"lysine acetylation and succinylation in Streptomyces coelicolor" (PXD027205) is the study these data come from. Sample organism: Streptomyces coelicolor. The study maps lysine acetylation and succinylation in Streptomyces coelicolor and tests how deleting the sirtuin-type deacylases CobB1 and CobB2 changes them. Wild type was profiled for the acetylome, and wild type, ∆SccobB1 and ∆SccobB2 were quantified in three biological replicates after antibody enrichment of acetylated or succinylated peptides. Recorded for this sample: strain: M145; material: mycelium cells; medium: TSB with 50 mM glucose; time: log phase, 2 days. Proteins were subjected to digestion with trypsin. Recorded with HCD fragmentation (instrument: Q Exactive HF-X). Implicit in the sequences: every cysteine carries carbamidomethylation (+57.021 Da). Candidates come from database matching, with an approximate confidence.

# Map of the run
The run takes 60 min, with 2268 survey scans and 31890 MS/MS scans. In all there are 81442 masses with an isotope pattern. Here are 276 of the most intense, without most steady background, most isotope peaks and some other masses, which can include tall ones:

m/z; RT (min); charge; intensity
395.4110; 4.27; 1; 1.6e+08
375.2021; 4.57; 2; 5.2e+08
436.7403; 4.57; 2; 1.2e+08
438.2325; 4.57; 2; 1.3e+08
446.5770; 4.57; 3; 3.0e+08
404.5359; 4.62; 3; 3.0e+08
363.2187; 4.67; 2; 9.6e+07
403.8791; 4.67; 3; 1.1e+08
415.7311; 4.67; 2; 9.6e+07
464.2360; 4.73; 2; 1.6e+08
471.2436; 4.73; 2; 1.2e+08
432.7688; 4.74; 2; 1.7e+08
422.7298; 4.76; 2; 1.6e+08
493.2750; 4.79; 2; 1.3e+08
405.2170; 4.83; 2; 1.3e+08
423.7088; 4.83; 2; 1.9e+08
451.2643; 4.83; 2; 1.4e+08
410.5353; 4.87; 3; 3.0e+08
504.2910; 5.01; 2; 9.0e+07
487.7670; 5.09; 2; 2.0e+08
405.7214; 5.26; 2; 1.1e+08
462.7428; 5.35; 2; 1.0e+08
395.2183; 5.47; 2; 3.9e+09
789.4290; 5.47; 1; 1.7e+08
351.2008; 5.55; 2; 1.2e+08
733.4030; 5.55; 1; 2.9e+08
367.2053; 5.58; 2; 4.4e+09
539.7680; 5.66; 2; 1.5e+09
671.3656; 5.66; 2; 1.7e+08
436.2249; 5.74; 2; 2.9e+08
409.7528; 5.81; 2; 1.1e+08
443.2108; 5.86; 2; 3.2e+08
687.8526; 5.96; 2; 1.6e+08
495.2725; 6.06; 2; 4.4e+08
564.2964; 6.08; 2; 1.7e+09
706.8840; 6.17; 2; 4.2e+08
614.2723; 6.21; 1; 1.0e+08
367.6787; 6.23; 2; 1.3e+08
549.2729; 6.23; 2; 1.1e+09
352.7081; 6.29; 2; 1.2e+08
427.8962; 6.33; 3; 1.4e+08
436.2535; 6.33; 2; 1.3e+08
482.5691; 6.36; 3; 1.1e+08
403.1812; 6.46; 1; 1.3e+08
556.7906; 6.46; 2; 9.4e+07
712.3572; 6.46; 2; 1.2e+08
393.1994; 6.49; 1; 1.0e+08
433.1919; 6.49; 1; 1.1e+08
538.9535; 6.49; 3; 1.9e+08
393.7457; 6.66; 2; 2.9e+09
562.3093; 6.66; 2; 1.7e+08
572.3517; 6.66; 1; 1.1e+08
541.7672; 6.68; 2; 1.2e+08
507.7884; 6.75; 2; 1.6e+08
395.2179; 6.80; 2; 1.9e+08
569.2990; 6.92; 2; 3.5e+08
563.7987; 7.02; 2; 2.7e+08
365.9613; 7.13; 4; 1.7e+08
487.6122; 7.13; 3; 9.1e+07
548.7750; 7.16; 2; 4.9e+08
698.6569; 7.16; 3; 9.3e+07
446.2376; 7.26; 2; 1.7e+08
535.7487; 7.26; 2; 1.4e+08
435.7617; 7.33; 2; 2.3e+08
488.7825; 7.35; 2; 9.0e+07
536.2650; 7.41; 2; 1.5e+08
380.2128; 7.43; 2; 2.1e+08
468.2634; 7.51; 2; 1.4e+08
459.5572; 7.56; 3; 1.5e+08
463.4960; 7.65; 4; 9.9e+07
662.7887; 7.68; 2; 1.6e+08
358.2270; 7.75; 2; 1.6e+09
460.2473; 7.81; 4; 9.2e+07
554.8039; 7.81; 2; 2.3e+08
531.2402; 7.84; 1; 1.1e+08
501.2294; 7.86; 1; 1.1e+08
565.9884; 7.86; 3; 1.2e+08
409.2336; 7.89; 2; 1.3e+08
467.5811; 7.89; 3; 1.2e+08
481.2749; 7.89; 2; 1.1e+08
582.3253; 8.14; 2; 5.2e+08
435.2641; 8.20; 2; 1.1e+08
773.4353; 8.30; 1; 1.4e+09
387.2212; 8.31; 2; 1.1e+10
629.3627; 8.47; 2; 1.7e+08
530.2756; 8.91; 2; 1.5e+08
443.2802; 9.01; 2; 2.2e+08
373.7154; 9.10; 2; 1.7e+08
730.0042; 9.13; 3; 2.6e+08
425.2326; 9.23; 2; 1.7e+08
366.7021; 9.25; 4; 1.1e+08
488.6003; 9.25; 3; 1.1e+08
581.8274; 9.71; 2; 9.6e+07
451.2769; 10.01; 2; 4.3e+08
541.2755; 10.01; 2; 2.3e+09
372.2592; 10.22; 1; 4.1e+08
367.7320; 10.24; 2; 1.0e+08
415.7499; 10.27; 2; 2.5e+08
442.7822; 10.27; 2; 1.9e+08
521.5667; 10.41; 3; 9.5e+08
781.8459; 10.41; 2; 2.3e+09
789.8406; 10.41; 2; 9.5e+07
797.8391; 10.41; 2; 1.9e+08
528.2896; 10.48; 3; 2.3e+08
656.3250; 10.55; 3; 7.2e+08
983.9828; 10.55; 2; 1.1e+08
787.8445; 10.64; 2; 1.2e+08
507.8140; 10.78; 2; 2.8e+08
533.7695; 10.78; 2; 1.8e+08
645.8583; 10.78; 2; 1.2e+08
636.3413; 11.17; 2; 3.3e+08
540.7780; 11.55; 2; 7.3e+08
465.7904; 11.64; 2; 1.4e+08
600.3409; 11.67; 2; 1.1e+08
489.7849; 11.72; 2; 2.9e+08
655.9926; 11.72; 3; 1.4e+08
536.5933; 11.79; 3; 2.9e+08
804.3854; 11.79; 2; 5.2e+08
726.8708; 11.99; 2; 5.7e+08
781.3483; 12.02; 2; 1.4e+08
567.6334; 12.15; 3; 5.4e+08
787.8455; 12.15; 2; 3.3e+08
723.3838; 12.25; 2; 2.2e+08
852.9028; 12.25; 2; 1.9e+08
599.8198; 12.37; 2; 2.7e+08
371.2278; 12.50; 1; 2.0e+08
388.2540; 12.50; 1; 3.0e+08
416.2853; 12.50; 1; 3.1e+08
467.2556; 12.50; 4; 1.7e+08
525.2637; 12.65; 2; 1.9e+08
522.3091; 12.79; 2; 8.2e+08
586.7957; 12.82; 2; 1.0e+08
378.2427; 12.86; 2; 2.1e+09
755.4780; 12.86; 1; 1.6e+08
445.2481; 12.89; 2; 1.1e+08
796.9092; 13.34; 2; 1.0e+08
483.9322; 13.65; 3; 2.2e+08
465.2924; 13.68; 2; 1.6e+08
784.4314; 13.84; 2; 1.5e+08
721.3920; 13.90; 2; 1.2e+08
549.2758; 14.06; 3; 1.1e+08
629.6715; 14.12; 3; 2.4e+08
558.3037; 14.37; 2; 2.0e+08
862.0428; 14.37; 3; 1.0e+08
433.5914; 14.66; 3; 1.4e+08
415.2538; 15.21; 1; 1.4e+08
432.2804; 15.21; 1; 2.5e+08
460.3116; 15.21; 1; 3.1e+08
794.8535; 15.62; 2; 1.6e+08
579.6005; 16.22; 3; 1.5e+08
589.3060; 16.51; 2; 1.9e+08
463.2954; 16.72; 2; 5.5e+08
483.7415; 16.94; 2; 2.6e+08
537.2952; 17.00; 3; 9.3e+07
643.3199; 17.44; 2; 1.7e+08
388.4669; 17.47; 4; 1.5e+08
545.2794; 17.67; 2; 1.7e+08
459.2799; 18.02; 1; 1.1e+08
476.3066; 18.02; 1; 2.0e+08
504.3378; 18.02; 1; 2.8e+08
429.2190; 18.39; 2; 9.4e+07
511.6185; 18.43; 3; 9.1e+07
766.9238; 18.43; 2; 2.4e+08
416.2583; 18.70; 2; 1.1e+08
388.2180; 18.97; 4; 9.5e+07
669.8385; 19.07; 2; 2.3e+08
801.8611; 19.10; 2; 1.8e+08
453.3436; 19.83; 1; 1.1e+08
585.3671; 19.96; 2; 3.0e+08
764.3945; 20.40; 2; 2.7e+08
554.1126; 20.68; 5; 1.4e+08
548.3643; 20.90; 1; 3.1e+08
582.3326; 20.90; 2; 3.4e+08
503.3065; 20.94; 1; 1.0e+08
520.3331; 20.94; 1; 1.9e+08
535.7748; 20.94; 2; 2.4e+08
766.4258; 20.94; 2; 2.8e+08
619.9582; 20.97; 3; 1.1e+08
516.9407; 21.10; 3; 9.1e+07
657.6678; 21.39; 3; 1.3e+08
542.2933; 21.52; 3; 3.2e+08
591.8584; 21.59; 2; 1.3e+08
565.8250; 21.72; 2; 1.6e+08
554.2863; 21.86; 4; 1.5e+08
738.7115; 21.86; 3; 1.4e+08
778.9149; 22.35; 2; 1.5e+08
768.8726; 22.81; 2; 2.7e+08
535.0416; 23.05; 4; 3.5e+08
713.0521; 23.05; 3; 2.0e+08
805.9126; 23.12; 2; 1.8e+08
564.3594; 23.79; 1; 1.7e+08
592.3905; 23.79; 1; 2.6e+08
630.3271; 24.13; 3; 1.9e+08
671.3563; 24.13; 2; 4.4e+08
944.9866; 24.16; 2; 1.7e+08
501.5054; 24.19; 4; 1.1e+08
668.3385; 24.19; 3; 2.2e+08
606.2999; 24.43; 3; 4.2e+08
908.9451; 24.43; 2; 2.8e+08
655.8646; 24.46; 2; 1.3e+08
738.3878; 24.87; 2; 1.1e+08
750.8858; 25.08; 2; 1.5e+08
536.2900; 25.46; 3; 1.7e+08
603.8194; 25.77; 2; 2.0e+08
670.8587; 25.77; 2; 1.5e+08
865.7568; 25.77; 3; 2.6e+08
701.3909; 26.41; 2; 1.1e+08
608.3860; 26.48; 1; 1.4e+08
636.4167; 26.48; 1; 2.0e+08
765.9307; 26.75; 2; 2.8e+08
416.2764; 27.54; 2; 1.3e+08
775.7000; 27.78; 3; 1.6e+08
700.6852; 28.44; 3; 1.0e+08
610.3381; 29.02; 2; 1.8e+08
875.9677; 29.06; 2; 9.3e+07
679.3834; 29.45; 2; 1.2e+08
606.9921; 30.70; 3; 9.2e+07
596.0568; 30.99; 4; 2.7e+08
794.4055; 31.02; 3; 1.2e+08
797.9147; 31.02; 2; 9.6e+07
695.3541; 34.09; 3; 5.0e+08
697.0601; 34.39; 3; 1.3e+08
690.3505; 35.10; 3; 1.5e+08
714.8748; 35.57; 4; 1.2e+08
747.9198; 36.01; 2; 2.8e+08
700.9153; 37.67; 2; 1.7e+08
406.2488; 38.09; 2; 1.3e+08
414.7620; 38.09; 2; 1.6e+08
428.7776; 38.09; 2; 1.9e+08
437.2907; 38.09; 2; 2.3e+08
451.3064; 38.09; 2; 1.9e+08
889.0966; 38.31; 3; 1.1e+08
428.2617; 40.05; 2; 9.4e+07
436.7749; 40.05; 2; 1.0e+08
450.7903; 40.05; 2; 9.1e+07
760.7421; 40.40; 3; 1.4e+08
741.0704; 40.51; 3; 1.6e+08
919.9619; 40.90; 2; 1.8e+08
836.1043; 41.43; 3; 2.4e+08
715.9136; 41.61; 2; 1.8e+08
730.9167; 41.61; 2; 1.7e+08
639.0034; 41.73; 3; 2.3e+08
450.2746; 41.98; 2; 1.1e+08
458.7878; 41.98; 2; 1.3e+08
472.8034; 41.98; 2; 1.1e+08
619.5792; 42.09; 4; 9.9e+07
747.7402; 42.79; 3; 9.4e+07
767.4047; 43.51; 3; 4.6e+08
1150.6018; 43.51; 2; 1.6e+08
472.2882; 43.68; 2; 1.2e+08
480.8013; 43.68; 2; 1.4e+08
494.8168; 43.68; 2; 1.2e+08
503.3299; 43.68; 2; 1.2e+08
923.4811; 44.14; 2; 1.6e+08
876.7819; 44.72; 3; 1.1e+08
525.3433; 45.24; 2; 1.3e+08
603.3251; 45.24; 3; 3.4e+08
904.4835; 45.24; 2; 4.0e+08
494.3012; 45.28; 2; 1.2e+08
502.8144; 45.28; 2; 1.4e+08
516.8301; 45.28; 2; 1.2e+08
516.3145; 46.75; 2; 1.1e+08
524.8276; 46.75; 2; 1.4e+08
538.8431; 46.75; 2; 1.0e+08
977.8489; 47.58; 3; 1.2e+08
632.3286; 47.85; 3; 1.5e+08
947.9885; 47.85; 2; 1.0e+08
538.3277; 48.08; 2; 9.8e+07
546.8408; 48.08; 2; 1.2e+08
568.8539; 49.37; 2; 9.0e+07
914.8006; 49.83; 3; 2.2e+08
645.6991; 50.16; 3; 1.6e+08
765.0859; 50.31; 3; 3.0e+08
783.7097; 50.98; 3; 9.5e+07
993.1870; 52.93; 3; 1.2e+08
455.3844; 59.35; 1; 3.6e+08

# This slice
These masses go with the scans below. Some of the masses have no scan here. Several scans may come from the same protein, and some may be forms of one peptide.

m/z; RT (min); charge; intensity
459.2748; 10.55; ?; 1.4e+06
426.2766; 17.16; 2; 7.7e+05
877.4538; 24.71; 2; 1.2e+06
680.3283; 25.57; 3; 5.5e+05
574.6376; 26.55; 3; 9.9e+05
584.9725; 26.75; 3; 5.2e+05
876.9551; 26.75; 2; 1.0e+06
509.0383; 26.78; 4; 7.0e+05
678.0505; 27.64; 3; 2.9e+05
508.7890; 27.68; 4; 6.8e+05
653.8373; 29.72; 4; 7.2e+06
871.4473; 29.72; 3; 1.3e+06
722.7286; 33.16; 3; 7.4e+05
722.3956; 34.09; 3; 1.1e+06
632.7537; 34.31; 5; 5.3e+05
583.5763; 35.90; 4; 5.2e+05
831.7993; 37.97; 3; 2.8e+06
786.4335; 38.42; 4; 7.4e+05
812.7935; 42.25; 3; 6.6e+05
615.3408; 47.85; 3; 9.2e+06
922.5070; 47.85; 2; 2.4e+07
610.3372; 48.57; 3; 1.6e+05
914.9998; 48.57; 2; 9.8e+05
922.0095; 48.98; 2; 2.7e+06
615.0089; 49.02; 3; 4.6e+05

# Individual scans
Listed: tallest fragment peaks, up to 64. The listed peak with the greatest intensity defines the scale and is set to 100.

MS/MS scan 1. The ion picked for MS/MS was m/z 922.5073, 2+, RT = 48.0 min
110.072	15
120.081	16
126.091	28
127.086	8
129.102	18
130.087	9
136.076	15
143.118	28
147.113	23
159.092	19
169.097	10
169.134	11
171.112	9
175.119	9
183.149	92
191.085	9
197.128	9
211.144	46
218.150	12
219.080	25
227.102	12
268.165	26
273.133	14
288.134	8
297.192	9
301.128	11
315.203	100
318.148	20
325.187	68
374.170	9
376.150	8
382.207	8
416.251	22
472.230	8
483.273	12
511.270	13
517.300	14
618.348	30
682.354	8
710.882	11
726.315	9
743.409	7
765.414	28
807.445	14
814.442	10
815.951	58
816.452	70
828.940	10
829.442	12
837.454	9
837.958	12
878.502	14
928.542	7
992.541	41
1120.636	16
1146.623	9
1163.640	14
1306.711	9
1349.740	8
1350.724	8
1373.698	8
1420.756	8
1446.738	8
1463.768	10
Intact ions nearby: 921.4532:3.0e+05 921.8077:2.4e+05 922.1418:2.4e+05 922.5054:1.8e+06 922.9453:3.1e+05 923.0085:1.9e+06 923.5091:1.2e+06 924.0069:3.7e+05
Peak assignments: no ion series assigned
Top candidate: none found

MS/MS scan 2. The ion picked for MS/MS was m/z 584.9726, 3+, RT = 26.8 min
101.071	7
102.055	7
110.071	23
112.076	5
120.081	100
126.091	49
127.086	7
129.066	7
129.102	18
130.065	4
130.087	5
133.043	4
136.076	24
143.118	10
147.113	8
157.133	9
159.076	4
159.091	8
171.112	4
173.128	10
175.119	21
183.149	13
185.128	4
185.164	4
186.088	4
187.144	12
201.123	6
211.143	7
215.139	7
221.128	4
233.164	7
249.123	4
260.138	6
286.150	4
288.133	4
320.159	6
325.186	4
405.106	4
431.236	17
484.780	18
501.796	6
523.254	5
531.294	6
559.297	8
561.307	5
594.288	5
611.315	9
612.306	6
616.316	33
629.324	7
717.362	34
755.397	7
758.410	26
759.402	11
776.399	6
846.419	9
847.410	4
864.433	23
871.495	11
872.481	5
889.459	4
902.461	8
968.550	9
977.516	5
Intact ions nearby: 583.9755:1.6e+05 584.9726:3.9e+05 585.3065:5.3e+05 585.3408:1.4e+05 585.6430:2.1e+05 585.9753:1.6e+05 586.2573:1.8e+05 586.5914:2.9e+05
Peak assignments:
mz,ion
175.12,y1
431.24,y4
559.30,y5
616.32,y6
717.36,y7
864.43,y8
977.52,y9
629.32,b6
776.40,b7
286.15,y2-17
846.42,y8-18
847.41,y8-17
611.32,b6-18
101.07,a1
129.07,internal GA
159.08,internal TG
186.09,internal GQ
221.13,internal FT-28
249.12,internal FT
320.16,internal TAF
120.08,immonium F
126.09,immonium K(ac)-17
143.12,immonium K(ac)
Top candidate: QTGK[Acetyl]TAFLFTGQGAQR
Certainty: very strong

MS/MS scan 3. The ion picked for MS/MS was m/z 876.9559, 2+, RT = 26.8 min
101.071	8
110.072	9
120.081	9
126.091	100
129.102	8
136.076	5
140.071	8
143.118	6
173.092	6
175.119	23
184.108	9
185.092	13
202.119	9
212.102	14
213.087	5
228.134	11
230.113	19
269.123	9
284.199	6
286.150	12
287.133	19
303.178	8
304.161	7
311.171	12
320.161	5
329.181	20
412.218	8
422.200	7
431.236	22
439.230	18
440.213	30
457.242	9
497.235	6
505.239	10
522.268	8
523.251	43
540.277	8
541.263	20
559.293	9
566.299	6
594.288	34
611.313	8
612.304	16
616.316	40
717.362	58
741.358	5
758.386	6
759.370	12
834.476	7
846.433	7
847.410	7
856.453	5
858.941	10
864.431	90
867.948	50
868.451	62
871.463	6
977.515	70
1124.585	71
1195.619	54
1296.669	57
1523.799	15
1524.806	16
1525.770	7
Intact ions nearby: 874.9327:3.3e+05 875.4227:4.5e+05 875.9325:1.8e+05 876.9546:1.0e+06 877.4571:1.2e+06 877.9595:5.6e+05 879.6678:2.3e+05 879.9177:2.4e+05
The same neutral mass as scan 2, in a different charge state and at about the same time. Shared peaks include that scan's y1, y4, y5, y6, y7, y8 and y9.
Peak assignments:
mz,ion
175.12,y1
303.18,y2
431.24,y4
559.29,y5
616.32,y6
717.36,y7
864.43,y8
977.52,y9
1124.59,y10
1195.62,y11
1296.67,y12
1523.80,y14
230.11,b2
287.13,b3
457.24,b4
286.15,y2-17
847.41,y8-17
212.10,b2-18
213.09,b2-17
269.12,b3-18
439.23,b4-18
440.21,b4-17
540.28,b5-18
541.26,b5-17
611.31,b6-18
612.30,b6-17
758.39,b7-18
759.37,b7-17
871.46,b8-18
101.07,a1
202.12,a2
867.95,parent-18^2
173.09,internal TA
228.13,internal GK[Acetyl]
311.17,internal TGK[Acetyl]-18
320.16,internal TAF
329.18,internal TGK[Acetyl]
120.08,immonium F
126.09,immonium K(ac)-17
143.12,immonium K(ac)
868.45,parent-18^2 13C
1524.81,y14 13C
Top candidate: QTGK[Acetyl]TAFLFTGQGAQR
Certainty: very strong

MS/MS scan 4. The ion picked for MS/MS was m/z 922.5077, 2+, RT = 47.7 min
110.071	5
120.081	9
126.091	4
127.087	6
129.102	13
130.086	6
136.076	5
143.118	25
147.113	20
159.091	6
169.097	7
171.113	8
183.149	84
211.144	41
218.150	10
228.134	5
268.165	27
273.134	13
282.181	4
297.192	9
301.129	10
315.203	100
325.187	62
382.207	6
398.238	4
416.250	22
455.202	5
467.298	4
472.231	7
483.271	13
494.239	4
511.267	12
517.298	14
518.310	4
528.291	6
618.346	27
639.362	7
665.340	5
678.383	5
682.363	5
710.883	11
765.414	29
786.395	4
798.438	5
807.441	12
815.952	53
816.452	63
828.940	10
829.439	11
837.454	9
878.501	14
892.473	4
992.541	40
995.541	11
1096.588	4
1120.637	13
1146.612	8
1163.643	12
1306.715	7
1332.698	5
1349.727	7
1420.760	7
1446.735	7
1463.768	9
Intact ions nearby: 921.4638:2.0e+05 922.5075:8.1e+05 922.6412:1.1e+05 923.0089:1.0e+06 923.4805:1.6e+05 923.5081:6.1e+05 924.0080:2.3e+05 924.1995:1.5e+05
Peak assignments:
mz,ion
147.11,y1
218.15,y2
315.20,y3
416.25,y4
517.30,y5
618.35,y6
765.41,y7
878.50,y8
992.54,y9
1163.64,y10
1349.73,y11
1463.77,y12
837.45,y14^2
171.11,b2
268.17,b3
129.10,y1-18
130.09,y1-17
297.19,y3-18
398.24,y4-18
1146.61,y10-17
1332.70,y11-17
1446.74,y12-17
828.94,y14-17^2
143.12,a2
169.10,internal PA
183.15,internal IP-28
211.14,internal IP
228.13,internal IN
273.13,internal NW-28
301.13,internal NW
325.19,internal PIN
472.23,internal NWK[Carbamyl]
511.27,internal PINW
682.36,internal PINWK[Carbamyl]
120.08,immonium F
159.09,immonium W
829.44,y14-17^2 13C
Top candidate: GIPINWK[Carbamyl]NLFTTTPAK
Certainty: strong

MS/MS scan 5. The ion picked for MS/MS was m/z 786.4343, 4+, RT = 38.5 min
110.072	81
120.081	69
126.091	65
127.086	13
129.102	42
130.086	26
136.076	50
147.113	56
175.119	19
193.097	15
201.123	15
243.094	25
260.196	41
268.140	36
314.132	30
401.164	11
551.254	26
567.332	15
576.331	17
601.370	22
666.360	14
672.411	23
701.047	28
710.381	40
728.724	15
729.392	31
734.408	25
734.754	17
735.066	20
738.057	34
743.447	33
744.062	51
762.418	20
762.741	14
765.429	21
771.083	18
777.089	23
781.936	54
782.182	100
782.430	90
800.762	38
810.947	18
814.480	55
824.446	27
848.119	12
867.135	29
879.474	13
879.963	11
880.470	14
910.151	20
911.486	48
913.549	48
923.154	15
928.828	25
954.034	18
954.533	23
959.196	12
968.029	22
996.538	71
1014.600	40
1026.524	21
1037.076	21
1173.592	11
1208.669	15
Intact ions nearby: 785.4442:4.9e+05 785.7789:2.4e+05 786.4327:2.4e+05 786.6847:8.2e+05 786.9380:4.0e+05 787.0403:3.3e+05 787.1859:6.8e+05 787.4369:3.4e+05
Peak assignments:
mz,ion
147.11,y1
260.20,y2
601.37,y7
672.41,y8
743.45,y9
814.48,y10
913.55,y11
1014.60,y12
576.33,y13^2
1208.67,y14
959.20,y29^3
268.14,b2
551.25,b5
810.95,b14^2
911.49,b16^2
968.03,b17^2
996.54,b18^2
710.38,b19^3
744.06,b20^3
777.09,b21^3
800.76,b22^3
824.45,b23^3
848.12,b24^3
867.14,b25^3
928.83,b28^3
129.10,y1-18
130.09,y1-17
567.33,y13-18^2
781.94,parent-18^4
782.18,parent-17^4
201.12,internal SL
110.07,immonium H
126.09,immonium K(ac)-17
136.08,immonium Y
782.43,parent-17^4 13C
Top candidate: [Gln->pyro-Glu]-QRPADRPLYLGSLK[Acetyl]SNIGHTVAAAGAGGVIK
Certainty: very strong

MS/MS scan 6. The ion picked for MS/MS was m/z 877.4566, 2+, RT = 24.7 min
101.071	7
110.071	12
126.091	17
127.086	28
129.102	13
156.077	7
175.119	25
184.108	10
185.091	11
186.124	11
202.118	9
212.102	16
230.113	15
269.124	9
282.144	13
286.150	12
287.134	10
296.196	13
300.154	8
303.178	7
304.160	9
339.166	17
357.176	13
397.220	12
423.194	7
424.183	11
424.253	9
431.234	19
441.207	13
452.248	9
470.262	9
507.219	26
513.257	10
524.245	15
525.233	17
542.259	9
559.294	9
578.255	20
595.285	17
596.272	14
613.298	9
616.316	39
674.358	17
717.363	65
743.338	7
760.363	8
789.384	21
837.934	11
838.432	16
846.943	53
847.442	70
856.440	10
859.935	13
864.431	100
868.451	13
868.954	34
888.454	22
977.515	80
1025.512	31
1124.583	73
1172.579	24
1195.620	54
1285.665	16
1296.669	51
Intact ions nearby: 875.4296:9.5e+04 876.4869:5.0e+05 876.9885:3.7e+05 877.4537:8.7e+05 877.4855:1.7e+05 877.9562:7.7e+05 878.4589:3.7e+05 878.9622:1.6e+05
Peak assignments:
mz,ion
175.12,y1
303.18,y2
431.23,y4
559.29,y5
616.32,y6
717.36,y7
864.43,y8
977.52,y9
1124.58,y10
1195.62,y11
1296.67,y12
230.11,b2
287.13,b3
286.15,y2-17
212.10,b2-18
269.12,b3-18
101.07,a1
202.12,a2
126.09,immonium K(ac)-17
Top candidate: QTGK[Acetyl]TAFLFTGQGAQR isolated at M+1
Certainty: very strong

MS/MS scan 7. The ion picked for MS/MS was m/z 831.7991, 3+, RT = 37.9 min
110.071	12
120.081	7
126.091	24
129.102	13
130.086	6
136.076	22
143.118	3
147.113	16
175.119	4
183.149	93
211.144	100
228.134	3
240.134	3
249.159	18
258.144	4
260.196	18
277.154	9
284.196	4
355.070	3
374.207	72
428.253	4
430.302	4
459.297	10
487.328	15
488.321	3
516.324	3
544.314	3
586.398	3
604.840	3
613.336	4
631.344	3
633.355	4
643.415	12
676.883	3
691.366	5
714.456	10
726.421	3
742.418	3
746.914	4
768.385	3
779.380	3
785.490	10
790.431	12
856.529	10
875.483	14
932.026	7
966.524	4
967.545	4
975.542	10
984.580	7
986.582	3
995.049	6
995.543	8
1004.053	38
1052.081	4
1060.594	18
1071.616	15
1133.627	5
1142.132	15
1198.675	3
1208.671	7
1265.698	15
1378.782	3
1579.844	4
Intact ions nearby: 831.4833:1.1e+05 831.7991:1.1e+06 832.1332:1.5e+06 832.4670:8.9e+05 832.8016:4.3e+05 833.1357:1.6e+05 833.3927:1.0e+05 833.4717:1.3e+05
Peak assignments:
mz,ion
147.11,y1
260.20,y2
430.30,y4
487.33,y5
586.40,y6
643.42,y7
714.46,y8
785.49,y9
856.53,y10
984.58,y11
1071.62,y12
1208.67,y13
604.84,y13^2
1265.70,y14
633.36,y14^2
1378.78,y15
746.91,y16^2
1579.84,y17
790.43,y17^2
875.48,y18^2
932.03,y19^2
975.54,y20^2
1060.59,y22^2
1142.13,y23^2
1198.68,y24^2
211.14,b2
374.21,b3
544.31,b5
631.34,b6
129.10,y1-18
130.09,y1-17
995.54,y21-17^2
1052.08,y22-17^2
613.34,b6-18
726.42,b7-18
183.15,a2
228.13,internal NI
240.13,internal K[Acetyl]S-18
249.16,internal LY-28
258.14,internal K[Acetyl]S
277.15,internal LY
284.20,internal LK[Acetyl]
428.25,internal GSLK[Acetyl]
110.07,immonium H
126.09,immonium K(ac)-17
136.08,immonium Y
143.12,immonium K(ac)
Top candidate: PLYLGSLK[Acetyl]SNIGHSQAAAGVGGIIK
Certainty: very strong

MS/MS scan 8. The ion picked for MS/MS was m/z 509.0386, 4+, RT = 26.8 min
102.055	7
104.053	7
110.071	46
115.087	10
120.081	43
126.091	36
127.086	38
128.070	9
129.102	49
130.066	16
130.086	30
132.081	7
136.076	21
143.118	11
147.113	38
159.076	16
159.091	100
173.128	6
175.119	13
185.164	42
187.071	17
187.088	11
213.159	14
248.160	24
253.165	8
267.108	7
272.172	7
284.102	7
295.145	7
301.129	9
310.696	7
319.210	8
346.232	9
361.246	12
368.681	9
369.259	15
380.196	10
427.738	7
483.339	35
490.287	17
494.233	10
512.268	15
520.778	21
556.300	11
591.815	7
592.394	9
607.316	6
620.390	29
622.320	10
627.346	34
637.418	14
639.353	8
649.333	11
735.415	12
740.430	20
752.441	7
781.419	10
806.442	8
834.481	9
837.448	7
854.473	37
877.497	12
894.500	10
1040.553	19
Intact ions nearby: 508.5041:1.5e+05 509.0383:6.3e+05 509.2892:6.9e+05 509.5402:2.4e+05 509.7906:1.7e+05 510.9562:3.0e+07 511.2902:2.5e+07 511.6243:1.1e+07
Peak assignments: no ion series assigned
Top candidate: unidentified

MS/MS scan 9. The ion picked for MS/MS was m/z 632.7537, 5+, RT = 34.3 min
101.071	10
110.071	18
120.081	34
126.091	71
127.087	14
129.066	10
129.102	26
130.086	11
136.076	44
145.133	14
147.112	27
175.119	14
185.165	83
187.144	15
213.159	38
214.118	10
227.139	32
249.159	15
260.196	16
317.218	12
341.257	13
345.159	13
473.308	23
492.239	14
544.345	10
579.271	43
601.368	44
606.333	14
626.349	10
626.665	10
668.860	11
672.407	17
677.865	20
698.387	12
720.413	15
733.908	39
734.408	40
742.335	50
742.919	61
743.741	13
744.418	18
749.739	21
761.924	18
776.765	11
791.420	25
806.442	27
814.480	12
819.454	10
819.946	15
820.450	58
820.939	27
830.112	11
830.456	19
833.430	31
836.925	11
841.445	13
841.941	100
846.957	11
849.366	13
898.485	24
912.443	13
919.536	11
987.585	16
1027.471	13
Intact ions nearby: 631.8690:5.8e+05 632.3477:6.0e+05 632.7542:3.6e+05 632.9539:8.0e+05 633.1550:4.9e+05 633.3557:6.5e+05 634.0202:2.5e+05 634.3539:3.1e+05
Compared with scan 5, this peptide measures about 17.02 Da heavier. Shared peaks include that scan's y1, y2, y7, y8 and y10. Moved by the same mass, divided by the ion's charge: scan 5's b14^2 to 819.45, b20^3 to 749.74, b22^3 to 806.44, b23^3 to 830.11.
Peak assignments:
mz,ion
147.11,y1
260.20,y2
473.31,y5
544.35,y6
601.37,y7
672.41,y8
814.48,y10
761.92,y17^2
677.87,b12^2
734.41,b13^2
819.45,b14^2
749.74,b20^3
806.44,b22^3
830.11,b23^3
129.10,y1-18
130.09,y1-17
341.26,y3-18
668.86,b12-18^2
101.07,a1
214.12,internal AAA
110.07,immonium H
126.09,immonium K(ac)-17
136.08,immonium Y
Top candidate: QRPADRPLYLGSLK[Acetyl]SNIGHTVAAAGAGGVIK
Certainty: strong

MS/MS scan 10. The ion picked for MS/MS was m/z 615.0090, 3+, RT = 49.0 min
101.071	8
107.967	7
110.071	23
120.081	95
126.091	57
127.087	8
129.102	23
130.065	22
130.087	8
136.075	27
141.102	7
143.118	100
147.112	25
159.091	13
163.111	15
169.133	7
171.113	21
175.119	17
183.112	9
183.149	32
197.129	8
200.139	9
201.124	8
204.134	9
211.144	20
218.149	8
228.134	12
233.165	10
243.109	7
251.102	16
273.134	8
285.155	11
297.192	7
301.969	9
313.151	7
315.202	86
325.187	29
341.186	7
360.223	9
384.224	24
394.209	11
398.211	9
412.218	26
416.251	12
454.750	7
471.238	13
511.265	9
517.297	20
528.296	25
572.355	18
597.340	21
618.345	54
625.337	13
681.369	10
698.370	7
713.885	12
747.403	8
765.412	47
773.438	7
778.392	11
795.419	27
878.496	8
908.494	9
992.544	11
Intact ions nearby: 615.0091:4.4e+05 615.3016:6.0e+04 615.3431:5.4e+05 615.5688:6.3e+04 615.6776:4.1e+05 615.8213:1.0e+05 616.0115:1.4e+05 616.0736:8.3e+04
Relative to scan 4, the neutral mass is about 1.00 Da lighter. Recurring here: scan 4's y2, y3, y4, y5, y6, y7, y8 and y9.
Peak assignments:
mz,ion
147.11,y1
218.15,y2
315.20,y3
416.25,y4
517.30,y5
618.35,y6
765.41,y7
878.50,y8
992.54,y9
171.11,b2
681.37,b6
129.10,y1-18
130.09,y1-17
200.14,y2-18
201.12,y2-17
297.19,y3-18
747.40,y7-18
143.12,a2
183.15,internal IP-28
211.14,internal IP
228.13,internal IN
285.16,internal K[Acetyl]N
325.19,internal PIN
511.27,internal PINW
795.42,internal PINWK[Acetyl]N
120.08,immonium F
126.09,immonium K(ac)-17
159.09,immonium W
Top candidate: GIPINWK[Acetyl]NLFTTTPAK
Certainty: very strong

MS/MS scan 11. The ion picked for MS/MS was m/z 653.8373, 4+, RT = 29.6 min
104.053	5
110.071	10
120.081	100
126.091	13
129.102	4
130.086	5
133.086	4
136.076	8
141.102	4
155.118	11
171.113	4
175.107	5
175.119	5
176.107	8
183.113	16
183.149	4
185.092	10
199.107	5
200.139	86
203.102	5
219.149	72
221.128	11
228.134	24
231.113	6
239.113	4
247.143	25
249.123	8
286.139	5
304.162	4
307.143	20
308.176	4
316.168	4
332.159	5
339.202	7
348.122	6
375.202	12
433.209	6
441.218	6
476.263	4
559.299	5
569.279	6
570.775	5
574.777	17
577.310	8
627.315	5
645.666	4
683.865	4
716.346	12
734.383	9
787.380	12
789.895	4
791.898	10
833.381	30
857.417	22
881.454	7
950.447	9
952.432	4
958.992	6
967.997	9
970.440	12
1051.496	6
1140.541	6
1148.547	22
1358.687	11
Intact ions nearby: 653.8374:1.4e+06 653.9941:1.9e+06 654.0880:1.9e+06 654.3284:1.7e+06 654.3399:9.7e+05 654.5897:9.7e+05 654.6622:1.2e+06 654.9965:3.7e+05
Peak assignments:
mz,ion
175.12,y1
304.16,y2
441.22,y3
569.28,y4
716.35,y5
787.38,y6
950.45,y7
1051.50,y8
1148.55,y9
574.78,y9^2
1358.69,y11
968.00,y16^2
645.67,y16^3
228.13,b2
375.20,b3
789.90,y13-18^2
958.99,y16-18^2
200.14,a2
171.11,internal TP-28
175.11,internal TT-28
185.09,internal TT-18
199.11,internal TP
203.10,internal TT
221.13,internal FT-28
231.11,internal FT-18
239.11,internal HT
249.12,internal FT
339.20,internal PAK[Acetyl]
433.21,internal PTYA
476.26,internal PAK[Acetyl]H
577.31,internal PAK[Acetyl]HT
110.07,immonium H
120.08,immonium F
126.09,immonium K(ac)-17
136.08,immonium Y
Top candidate: NLFTTTPAK[Acetyl]HTPLPTYAFQHER
Certainty: very strong

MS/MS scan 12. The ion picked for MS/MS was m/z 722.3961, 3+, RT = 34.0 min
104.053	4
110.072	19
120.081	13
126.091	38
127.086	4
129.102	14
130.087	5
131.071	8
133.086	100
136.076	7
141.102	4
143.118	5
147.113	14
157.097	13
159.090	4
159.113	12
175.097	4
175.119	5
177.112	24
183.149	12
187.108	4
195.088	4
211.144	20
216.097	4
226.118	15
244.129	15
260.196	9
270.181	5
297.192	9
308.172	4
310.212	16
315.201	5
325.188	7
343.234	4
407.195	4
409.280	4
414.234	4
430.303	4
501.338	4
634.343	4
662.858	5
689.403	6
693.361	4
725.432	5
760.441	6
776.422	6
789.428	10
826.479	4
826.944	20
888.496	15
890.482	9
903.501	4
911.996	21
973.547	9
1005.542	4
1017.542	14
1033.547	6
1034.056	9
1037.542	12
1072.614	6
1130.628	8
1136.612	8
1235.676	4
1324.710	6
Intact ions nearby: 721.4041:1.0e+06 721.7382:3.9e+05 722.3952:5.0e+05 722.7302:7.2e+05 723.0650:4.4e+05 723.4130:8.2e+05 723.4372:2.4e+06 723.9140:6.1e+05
Peak assignments:
mz,ion
147.11,y1
260.20,y2
430.30,y4
501.34,y5
689.40,y7
760.44,y8
888.50,y10
1017.54,y11
1130.63,y12
634.34,y13^2
1324.71,y14
662.86,y14^2
776.42,y16^2
826.94,y17^2
912.00,y18^2
1033.55,y21^2
157.10,b2
244.13,b3
130.09,y1-17
226.12,b3-18
325.19,b4-18
129.10,a2
308.17,internal IGH
414.23,internal GSVK[Acetyl]
104.05,immonium M
110.07,immonium H
126.09,immonium K(ac)-17
143.12,immonium K(ac)
1034.06,y21^2 13C
Top candidate: VGSVK[Acetyl]TNIGHLEGAAGMAGLIK
Certainty: very strong

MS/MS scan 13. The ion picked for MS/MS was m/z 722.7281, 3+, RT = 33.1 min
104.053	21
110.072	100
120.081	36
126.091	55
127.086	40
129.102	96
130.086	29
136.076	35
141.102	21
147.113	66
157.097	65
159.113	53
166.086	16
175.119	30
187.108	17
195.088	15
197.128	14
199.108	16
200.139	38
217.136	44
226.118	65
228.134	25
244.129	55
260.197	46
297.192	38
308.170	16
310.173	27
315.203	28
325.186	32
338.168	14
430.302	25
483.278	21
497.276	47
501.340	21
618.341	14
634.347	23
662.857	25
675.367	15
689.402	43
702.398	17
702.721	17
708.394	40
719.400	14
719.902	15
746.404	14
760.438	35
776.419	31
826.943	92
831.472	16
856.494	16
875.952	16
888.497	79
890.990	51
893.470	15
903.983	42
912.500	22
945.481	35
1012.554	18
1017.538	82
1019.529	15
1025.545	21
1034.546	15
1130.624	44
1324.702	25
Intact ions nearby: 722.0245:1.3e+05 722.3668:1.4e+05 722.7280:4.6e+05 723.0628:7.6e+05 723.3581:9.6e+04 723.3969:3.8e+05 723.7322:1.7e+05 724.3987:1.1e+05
Peak assignments:
mz,ion
147.11,y1
260.20,y2
430.30,y4
501.34,y5
689.40,y7
760.44,y8
831.47,y9
888.50,y10
1017.54,y11
1130.62,y12
634.35,y13^2
1324.70,y14
662.86,y14^2
719.40,y15^2
776.42,y16^2
826.94,y17^2
157.10,b2
244.13,b3
130.09,y1-17
226.12,b3-18
325.19,b4-18
129.10,a2
159.11,internal SV-28
187.11,internal SV
195.09,internal GH
200.14,internal NI-28
228.13,internal NI
308.17,internal IGH
104.05,immonium M
110.07,immonium H
126.09,immonium K(ac)-17
719.90,y15^2 13C
Top candidate: VGSVK[Acetyl]TNIGHLEGAAGMAGLIK isolated at M+1
Certainty: very strong

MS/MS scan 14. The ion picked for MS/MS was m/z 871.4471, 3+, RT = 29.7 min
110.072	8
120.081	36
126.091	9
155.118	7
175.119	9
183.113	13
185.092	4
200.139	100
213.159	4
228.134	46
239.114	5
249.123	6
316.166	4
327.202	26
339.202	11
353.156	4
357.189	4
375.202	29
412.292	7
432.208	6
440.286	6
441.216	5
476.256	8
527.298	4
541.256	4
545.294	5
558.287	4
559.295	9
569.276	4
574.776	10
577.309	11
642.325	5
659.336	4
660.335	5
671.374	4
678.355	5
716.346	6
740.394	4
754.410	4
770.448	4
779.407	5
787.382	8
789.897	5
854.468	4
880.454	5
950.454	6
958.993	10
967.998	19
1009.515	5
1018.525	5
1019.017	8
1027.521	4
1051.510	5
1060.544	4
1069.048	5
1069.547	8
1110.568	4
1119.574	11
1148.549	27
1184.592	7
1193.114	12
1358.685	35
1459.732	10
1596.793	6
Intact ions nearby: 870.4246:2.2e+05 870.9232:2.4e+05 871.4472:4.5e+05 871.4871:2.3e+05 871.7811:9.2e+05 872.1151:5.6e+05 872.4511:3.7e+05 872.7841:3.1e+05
Same neutral mass as scan 11, in a different charge state and at about the same time. Shared peaks include that scan's y5, y6, y7, y8, y9, y9^2, y11 and y16^2.
Peak assignments:
mz,ion
175.12,y1
441.22,y3
569.28,y4
716.35,y5
787.38,y6
950.45,y7
1051.51,y8
1148.55,y9
574.78,y9^2
1358.69,y11
1459.73,y12
1596.79,y13
968.00,y16^2
1018.53,y17^2
1069.05,y18^2
1119.57,y19^2
1193.11,y20^2
228.13,b2
375.20,b3
476.26,b4
577.31,b5
678.36,b6
789.90,y13-18^2
958.99,y16-18^2
1009.52,y17-18^2
1060.54,y18-17^2
1110.57,y19-18^2
1184.59,y20-17^2
357.19,b3-18
559.30,b5-18
660.34,b6-18
200.14,a2
239.11,internal HT
249.12,internal FT
339.20,internal PAK[Acetyl]
110.07,immonium H
120.08,immonium F
126.09,immonium K(ac)-17
1069.55,y18^2 13C
Top candidate: NLFTTTPAK[Acetyl]HTPLPTYAFQHER
Certainty: very strong

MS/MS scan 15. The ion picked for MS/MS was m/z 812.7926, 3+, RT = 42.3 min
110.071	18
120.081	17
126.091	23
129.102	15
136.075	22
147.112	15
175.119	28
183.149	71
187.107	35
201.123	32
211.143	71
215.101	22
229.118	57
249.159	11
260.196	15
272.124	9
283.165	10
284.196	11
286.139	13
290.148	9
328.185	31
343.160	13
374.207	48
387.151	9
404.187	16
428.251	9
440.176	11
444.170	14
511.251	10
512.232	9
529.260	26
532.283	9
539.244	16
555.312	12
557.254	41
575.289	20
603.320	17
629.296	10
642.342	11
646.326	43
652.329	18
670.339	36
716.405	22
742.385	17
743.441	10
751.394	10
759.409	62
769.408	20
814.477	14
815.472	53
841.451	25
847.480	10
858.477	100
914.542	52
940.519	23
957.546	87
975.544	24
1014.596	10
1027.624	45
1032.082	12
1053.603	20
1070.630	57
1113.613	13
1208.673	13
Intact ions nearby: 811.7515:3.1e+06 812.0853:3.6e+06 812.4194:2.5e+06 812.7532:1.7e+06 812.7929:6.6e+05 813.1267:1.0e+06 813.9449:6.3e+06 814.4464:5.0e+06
Against scan 9, this peptide measures about 723.38 Da lighter. Recurring here: scan 9's y1, y2 and y10.
Peak assignments:
mz,ion
147.11,y1
260.20,y2
743.44,y9
814.48,y10
1014.60,y12
1208.67,y14
975.54,y21^2
1032.08,y22^2
1113.61,y23^2
211.14,b2
374.21,b3
914.54,b8
129.10,y1-18
183.15,a2
428.25,internal GSLK[Acetyl]
110.07,immonium H
126.09,immonium K(ac)-17
136.08,immonium Y
Top candidate: PLYLGSLK[Acetyl]SNIGHTVAAAGAGGVIK
Certainty: strong

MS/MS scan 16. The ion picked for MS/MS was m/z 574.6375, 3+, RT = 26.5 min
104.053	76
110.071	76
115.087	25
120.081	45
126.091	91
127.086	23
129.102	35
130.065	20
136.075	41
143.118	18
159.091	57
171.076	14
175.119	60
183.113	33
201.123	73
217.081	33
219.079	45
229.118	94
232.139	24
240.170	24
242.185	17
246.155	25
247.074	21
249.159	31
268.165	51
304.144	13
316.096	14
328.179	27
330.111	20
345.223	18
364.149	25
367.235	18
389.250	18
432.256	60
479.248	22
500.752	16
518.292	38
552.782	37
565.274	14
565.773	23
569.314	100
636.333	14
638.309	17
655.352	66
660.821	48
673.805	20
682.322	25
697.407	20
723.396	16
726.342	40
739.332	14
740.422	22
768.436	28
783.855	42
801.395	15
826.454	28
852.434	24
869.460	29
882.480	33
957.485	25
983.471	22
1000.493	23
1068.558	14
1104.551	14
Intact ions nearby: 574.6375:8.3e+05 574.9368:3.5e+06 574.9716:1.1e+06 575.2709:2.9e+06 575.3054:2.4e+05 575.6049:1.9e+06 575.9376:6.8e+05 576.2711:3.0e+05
Peak assignments:
mz,ion
175.12,y1
389.25,y3
518.29,y4
655.35,y5
328.18,y5^2
768.44,y6
882.48,y7
1068.56,y8
268.17,b2
367.24,b3
636.33,b6-18
240.17,a2
110.07,immonium H
126.09,immonium K(ac)-17
143.12,immonium K(ac)
159.09,immonium W
Top candidate: PK[Acetyl]VDATWNLHELTR
Certainty: very strong

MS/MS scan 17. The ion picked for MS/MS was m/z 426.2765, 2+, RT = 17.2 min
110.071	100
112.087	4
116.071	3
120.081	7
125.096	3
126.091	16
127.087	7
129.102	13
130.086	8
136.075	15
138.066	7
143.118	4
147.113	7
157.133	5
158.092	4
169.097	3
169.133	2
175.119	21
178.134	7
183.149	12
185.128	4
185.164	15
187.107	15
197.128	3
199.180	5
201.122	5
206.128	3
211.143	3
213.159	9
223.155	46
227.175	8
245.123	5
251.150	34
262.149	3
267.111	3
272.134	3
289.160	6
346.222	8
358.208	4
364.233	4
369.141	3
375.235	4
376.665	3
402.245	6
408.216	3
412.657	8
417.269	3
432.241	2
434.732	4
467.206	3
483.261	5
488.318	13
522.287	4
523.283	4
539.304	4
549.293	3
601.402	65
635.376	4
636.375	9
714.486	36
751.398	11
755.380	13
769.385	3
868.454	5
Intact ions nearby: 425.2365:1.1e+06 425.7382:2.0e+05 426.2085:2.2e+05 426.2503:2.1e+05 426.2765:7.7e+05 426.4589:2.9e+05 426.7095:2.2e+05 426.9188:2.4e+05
Peak assignments:
mz,ion
175.12,y1
262.15,y2
375.24,y3
488.32,y4
601.40,y5
714.49,y6
251.15,b2
364.23,b3
158.09,y1-17
245.12,y2-17
358.21,y3-17
346.22,b3-18
223.16,a2
417.27,parent-18^2
199.18,internal LL-28
201.12,internal LS
227.18,internal LL
110.07,immonium H
112.09,immonium R-17
Top candidate: HLLLLSR
Certainty: very strong

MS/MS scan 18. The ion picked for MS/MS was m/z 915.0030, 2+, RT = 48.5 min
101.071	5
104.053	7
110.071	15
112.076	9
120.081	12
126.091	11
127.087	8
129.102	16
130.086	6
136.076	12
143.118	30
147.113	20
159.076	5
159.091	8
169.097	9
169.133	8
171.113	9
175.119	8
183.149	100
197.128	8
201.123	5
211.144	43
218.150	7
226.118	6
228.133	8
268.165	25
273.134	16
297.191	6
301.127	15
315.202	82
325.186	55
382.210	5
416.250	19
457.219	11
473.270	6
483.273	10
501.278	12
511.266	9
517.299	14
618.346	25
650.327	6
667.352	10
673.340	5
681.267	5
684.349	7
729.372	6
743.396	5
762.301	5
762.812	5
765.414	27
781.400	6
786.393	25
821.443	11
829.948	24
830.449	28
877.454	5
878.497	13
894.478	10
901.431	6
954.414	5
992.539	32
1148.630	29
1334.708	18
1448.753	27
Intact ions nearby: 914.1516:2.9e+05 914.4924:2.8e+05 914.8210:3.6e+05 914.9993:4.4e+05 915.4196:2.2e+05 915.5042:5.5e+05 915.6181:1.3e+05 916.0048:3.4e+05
Relative to scan 10, the neutral mass is about 14.01 Da lighter. Shared peaks include scan 10's y2, y3, y4, y5, y6, y7, y8 and y9.
Peak assignments:
mz,ion
147.11,y1
218.15,y2
315.20,y3
416.25,y4
517.30,y5
618.35,y6
765.41,y7
878.50,y8
992.54,y9
1148.63,y10
1334.71,y11
1448.75,y12
829.95,y14^2
171.11,b2
268.17,b3
129.10,y1-18
130.09,y1-17
201.12,y2-17
297.19,y3-18
821.44,y14-17^2
143.12,a2
169.10,internal PA
183.15,internal IP-28
211.14,internal IP
228.13,internal IN
273.13,internal NW-28
301.13,internal NW
325.19,internal PIN
457.22,internal NWK[Formyl]
511.27,internal PINW
667.35,internal PINWK[Formyl]
781.40,internal PINWK[Formyl]N
120.08,immonium F
159.09,immonium W
830.45,y14^2 13C
Top candidate: GIPINWK[Formyl]NLFTTTPAK
Certainty: strong

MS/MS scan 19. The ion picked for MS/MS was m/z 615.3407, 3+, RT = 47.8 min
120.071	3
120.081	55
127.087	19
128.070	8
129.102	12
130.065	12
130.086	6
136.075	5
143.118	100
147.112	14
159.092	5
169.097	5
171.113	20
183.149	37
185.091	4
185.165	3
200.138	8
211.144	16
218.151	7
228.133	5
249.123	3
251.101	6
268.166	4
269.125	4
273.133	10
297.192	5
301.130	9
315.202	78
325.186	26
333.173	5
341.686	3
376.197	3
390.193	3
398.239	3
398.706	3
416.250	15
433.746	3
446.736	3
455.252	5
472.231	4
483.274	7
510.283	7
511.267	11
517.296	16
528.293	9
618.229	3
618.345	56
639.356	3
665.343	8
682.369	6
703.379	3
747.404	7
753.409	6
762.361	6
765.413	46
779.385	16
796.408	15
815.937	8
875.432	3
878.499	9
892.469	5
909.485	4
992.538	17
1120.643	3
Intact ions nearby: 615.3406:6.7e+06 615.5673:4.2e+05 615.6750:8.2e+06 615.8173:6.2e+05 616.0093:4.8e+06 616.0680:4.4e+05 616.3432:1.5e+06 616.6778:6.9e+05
Peak assignments:
mz,ion
147.11,y1
218.15,y2
315.20,y3
416.25,y4
517.30,y5
618.35,y6
765.41,y7
878.50,y8
992.54,y9
171.11,b2
268.17,b3
129.10,y1-18
130.09,y1-17
200.14,y2-18
297.19,y3-18
398.24,y4-18
747.40,y7-18
143.12,a2
169.10,internal PA
183.15,internal IP-28
211.14,internal IP
228.13,internal IN
249.12,internal FT
273.13,internal NW-28
301.13,internal NW
325.19,internal PIN
511.27,internal PINW
120.08,immonium F
159.09,immonium W
Top candidate: GIPINWK[Acetyl]NLFTTTPAK isolated at M+1
Certainty: moderate
Not ruled out: GIPIN[Deamidated]WK[Acetyl]NLFTTTPAK (very weak)
Deamidation and a 13C precursor both add about 1 Da.

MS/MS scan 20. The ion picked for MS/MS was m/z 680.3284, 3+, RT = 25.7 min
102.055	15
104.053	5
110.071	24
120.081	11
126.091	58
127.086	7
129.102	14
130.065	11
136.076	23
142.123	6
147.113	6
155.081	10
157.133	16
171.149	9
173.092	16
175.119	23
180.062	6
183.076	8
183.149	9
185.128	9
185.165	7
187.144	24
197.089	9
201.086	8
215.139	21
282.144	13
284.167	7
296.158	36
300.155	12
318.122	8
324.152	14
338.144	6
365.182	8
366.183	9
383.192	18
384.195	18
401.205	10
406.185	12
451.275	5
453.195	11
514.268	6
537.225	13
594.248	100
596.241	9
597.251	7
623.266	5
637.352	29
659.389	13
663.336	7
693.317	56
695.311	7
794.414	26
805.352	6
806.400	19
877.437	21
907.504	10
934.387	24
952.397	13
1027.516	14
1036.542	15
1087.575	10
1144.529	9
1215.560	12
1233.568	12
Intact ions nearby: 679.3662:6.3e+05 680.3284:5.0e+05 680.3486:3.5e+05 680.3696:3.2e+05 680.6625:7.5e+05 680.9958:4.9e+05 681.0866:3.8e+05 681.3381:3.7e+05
Peak assignments:
mz,ion
175.12,y1
406.19,y3
537.23,y4
594.25,y5
693.32,y6
806.40,y7
877.44,y8
1087.58,y10
201.09,b2
952.40,b8
1233.57,b11
318.12,y2-17
183.08,b2-18
597.25,b5-18
805.35,b7-18
934.39,b8-18
1144.53,b10-18
1215.56,b11-18
102.06,a1
173.09,a2
157.13,internal IA-28
185.13,internal IA
338.14,internal AHE
104.05,immonium M
110.07,immonium H
126.09,immonium K(ac)-17
Top candidate: EAEDK[Acetyl]AHEPIAIVGMACR
Certainty: very strong

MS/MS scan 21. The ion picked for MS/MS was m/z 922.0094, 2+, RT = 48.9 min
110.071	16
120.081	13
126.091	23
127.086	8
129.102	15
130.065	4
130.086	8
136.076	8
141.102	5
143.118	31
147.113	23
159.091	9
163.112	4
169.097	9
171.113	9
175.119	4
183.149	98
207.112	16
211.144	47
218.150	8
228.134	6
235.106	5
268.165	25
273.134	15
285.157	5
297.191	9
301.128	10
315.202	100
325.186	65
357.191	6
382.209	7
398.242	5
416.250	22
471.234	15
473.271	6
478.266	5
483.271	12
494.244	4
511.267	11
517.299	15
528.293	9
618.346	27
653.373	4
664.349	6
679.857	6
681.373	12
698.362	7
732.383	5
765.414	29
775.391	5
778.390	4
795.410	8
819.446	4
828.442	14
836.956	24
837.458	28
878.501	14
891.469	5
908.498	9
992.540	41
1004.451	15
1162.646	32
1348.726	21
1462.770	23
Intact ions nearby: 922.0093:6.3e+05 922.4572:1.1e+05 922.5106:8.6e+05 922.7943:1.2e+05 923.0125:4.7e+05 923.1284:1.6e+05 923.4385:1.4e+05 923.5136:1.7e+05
The same neutral mass as scan 10, in a different charge state and at about the same time. Recurring here: scan 10's y2, y3, y4, y5, y6, y7, y8 and y9.
Peak assignments:
mz,ion
147.11,y1
218.15,y2
315.20,y3
416.25,y4
517.30,y5
618.35,y6
765.41,y7
878.50,y8
992.54,y9
1162.65,y10
1348.73,y11
1462.77,y12
836.96,y14^2
171.11,b2
268.17,b3
681.37,b6
129.10,y1-18
130.09,y1-17
297.19,y3-18
398.24,y4-18
828.44,y14-17^2
478.27,b5-17
664.35,b6-17
143.12,a2
653.37,a6
141.10,internal PA-28
169.10,internal PA
183.15,internal IP-28
211.14,internal IP
228.13,internal IN
273.13,internal NW-28
285.16,internal K[Acetyl]N
301.13,internal NW
325.19,internal PIN
357.19,internal WK[Acetyl]
471.23,internal NWK[Acetyl]
511.27,internal PINW
795.41,internal PINWK[Acetyl]N
120.08,immonium F
126.09,immonium K(ac)-17
159.09,immonium W
837.46,y14^2 13C
Top candidate: GIPINWK[Acetyl]NLFTTTPAK
Certainty: very strong

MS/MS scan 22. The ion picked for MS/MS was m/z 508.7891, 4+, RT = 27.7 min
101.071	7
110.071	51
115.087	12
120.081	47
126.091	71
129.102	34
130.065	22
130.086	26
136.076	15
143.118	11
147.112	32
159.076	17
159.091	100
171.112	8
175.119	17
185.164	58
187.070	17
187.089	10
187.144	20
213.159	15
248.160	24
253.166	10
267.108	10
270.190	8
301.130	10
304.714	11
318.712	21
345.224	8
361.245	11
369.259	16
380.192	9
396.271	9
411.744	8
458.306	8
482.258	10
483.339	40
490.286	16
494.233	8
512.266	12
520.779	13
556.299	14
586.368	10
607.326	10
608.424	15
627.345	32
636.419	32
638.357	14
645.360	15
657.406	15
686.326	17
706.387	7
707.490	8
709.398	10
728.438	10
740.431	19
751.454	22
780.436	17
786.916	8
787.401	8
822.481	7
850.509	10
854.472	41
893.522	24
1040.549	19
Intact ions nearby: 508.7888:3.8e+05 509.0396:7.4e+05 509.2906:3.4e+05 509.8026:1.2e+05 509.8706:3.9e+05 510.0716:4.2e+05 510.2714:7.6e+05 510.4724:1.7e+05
Peak assignments:
mz,ion
147.11,y1
248.16,y2
361.25,y3
490.29,y4
627.35,y5
740.43,y6
854.47,y7
1040.55,y8
520.78,y8^2
556.30,y9^2
607.33,y15^3
213.16,b2
369.26,b3
636.42,b5
318.71,b5^2
850.51,b7
129.10,y1-18
130.09,y1-17
512.27,y8-17^2
185.16,a2
608.42,a5
159.08,internal DA-28
187.07,internal DA
267.11,internal HE
270.19,internal LR
301.13,internal WN
380.19,internal LHE
482.26,internal PK[Acetyl]VD
494.23,internal NLHE
110.07,immonium H
126.09,immonium K(ac)-17
143.12,immonium K(ac)
159.09,immonium W
Top candidate: VLRPK[Acetyl]VDAAWNLHELTK
Certainty: very strong

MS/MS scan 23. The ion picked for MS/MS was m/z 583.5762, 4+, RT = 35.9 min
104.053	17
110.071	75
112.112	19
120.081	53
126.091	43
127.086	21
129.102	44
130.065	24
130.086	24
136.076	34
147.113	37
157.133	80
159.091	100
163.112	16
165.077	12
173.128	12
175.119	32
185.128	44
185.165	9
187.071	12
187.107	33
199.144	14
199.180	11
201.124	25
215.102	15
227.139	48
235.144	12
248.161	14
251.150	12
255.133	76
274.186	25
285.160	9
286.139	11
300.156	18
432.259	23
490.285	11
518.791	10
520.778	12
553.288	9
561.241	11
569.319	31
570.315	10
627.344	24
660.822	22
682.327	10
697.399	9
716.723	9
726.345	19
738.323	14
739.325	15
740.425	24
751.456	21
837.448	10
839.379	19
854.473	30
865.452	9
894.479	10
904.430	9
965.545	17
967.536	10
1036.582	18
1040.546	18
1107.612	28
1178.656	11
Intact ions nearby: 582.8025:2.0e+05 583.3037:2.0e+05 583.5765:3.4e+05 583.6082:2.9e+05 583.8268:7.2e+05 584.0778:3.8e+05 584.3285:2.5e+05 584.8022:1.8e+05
Compared with scan 22, this peptide measures about 299.15 Da heavier. The peaks in common include that scan's y1, y2, y4, y5, y6, y7, y8 and y8^2.
Peak assignments:
mz,ion
147.11,y1
248.16,y2
490.29,y4
627.34,y5
740.43,y6
854.47,y7
1040.55,y8
520.78,y8^2
185.13,b2
300.16,b3
129.10,y1-18
130.09,y1-17
837.45,y7-17
157.13,a2
286.14,internal ADV
110.07,immonium H
126.09,immonium K(ac)-17
159.09,immonium W
Top candidate: LADVLRPK[Acetyl]VDAAWNLHELTK
Certainty: strong

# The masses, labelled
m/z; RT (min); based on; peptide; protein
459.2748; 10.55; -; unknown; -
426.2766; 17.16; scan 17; HLLLLSR; Type I polyketide synthase (Q9EX53)
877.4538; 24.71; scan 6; QTGK[Acetyl]TAFLFTGQGAQR isolated at M+1; Type I polyketide synthase (Q9EX53)
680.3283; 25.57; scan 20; EAEDK[Acetyl]AHEPIAIVGMACR; Type I polyketide synthase (Q9EX53)
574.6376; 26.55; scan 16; PK[Acetyl]VDATWNLHELTR; a variant or close relative of Type I polyketide synthase (Q9EX53)
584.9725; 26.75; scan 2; QTGK[Acetyl]TAFLFTGQGAQR; Type I polyketide synthase (Q9EX53)
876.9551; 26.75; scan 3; QTGK[Acetyl]TAFLFTGQGAQR; Type I polyketide synthase (Q9EX53)
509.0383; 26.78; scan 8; unknown; -
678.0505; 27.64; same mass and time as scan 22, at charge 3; VLRPK[Acetyl]VDAAWNLHELTK; Type I polyketide synthase (Q9EX53)
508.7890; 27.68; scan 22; VLRPK[Acetyl]VDAAWNLHELTK; Type I polyketide synthase (Q9EX53)
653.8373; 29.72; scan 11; NLFTTTPAK[Acetyl]HTPLPTYAFQHER; Type I polyketide synthase (Q9EX53)
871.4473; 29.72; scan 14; NLFTTTPAK[Acetyl]HTPLPTYAFQHER; Type I polyketide synthase (Q9EX53)
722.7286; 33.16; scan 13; VGSVK[Acetyl]TNIGHLEGAAGMAGLIK isolated at M+1; a variant or close relative of Type I polyketide synthase (Q9EX53)
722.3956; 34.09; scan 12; VGSVK[Acetyl]TNIGHLEGAAGMAGLIK; a variant or close relative of Type I polyketide synthase (Q9EX53)
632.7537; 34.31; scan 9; QRPADRPLYLGSLK[Acetyl]SNIGHTVAAAGAGGVIK; a variant or close relative of Type I polyketide synthase (Q9EX53)
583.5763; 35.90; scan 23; LADVLRPK[Acetyl]VDAAWNLHELTK; Type I polyketide synthase (Q9EX53)
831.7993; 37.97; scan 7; PLYLGSLK[Acetyl]SNIGHSQAAAGVGGIIK; Type I polyketide synthase (Q9EX53)
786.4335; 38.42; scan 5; [Gln->pyro-Glu]-QRPADRPLYLGSLK[Acetyl]SNIGHTVAAAGAGGVIK; a variant or close relative of Type I polyketide synthase (Q9EX53)
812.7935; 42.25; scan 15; PLYLGSLK[Acetyl]SNIGHTVAAAGAGGVIK; a variant or close relative of Type I polyketide synthase (Q9EX53)
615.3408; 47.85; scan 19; GIPINWK[Acetyl]NLFTTTPAK isolated at M+1 (uncertain); Type I polyketide synthase (Q9EX53)
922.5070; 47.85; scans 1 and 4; GIPINWK[Carbamyl]NLFTTTPAK; Type I polyketide synthase (Q9EX53)
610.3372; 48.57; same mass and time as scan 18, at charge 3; GIPINWK[Formyl]NLFTTTPAK; Type I polyketide synthase (Q9EX53)
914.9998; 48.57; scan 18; GIPINWK[Formyl]NLFTTTPAK; Type I polyketide synthase (Q9EX53)
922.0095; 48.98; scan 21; GIPINWK[Acetyl]NLFTTTPAK; Type I polyketide synthase (Q9EX53)
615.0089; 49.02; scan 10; GIPINWK[Acetyl]NLFTTTPAK; Type I polyketide synthase (Q9EX53)

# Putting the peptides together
- Scans 2, 3, 4, 5, 6, 7, 9, 10, 11, 12, 13, 14, 15, 16, 17, 18, 19, 20, 21, 22 and 23: 12 peptides of Type I polyketide synthase (SCO6274, Q9EX53) or of its close relatives.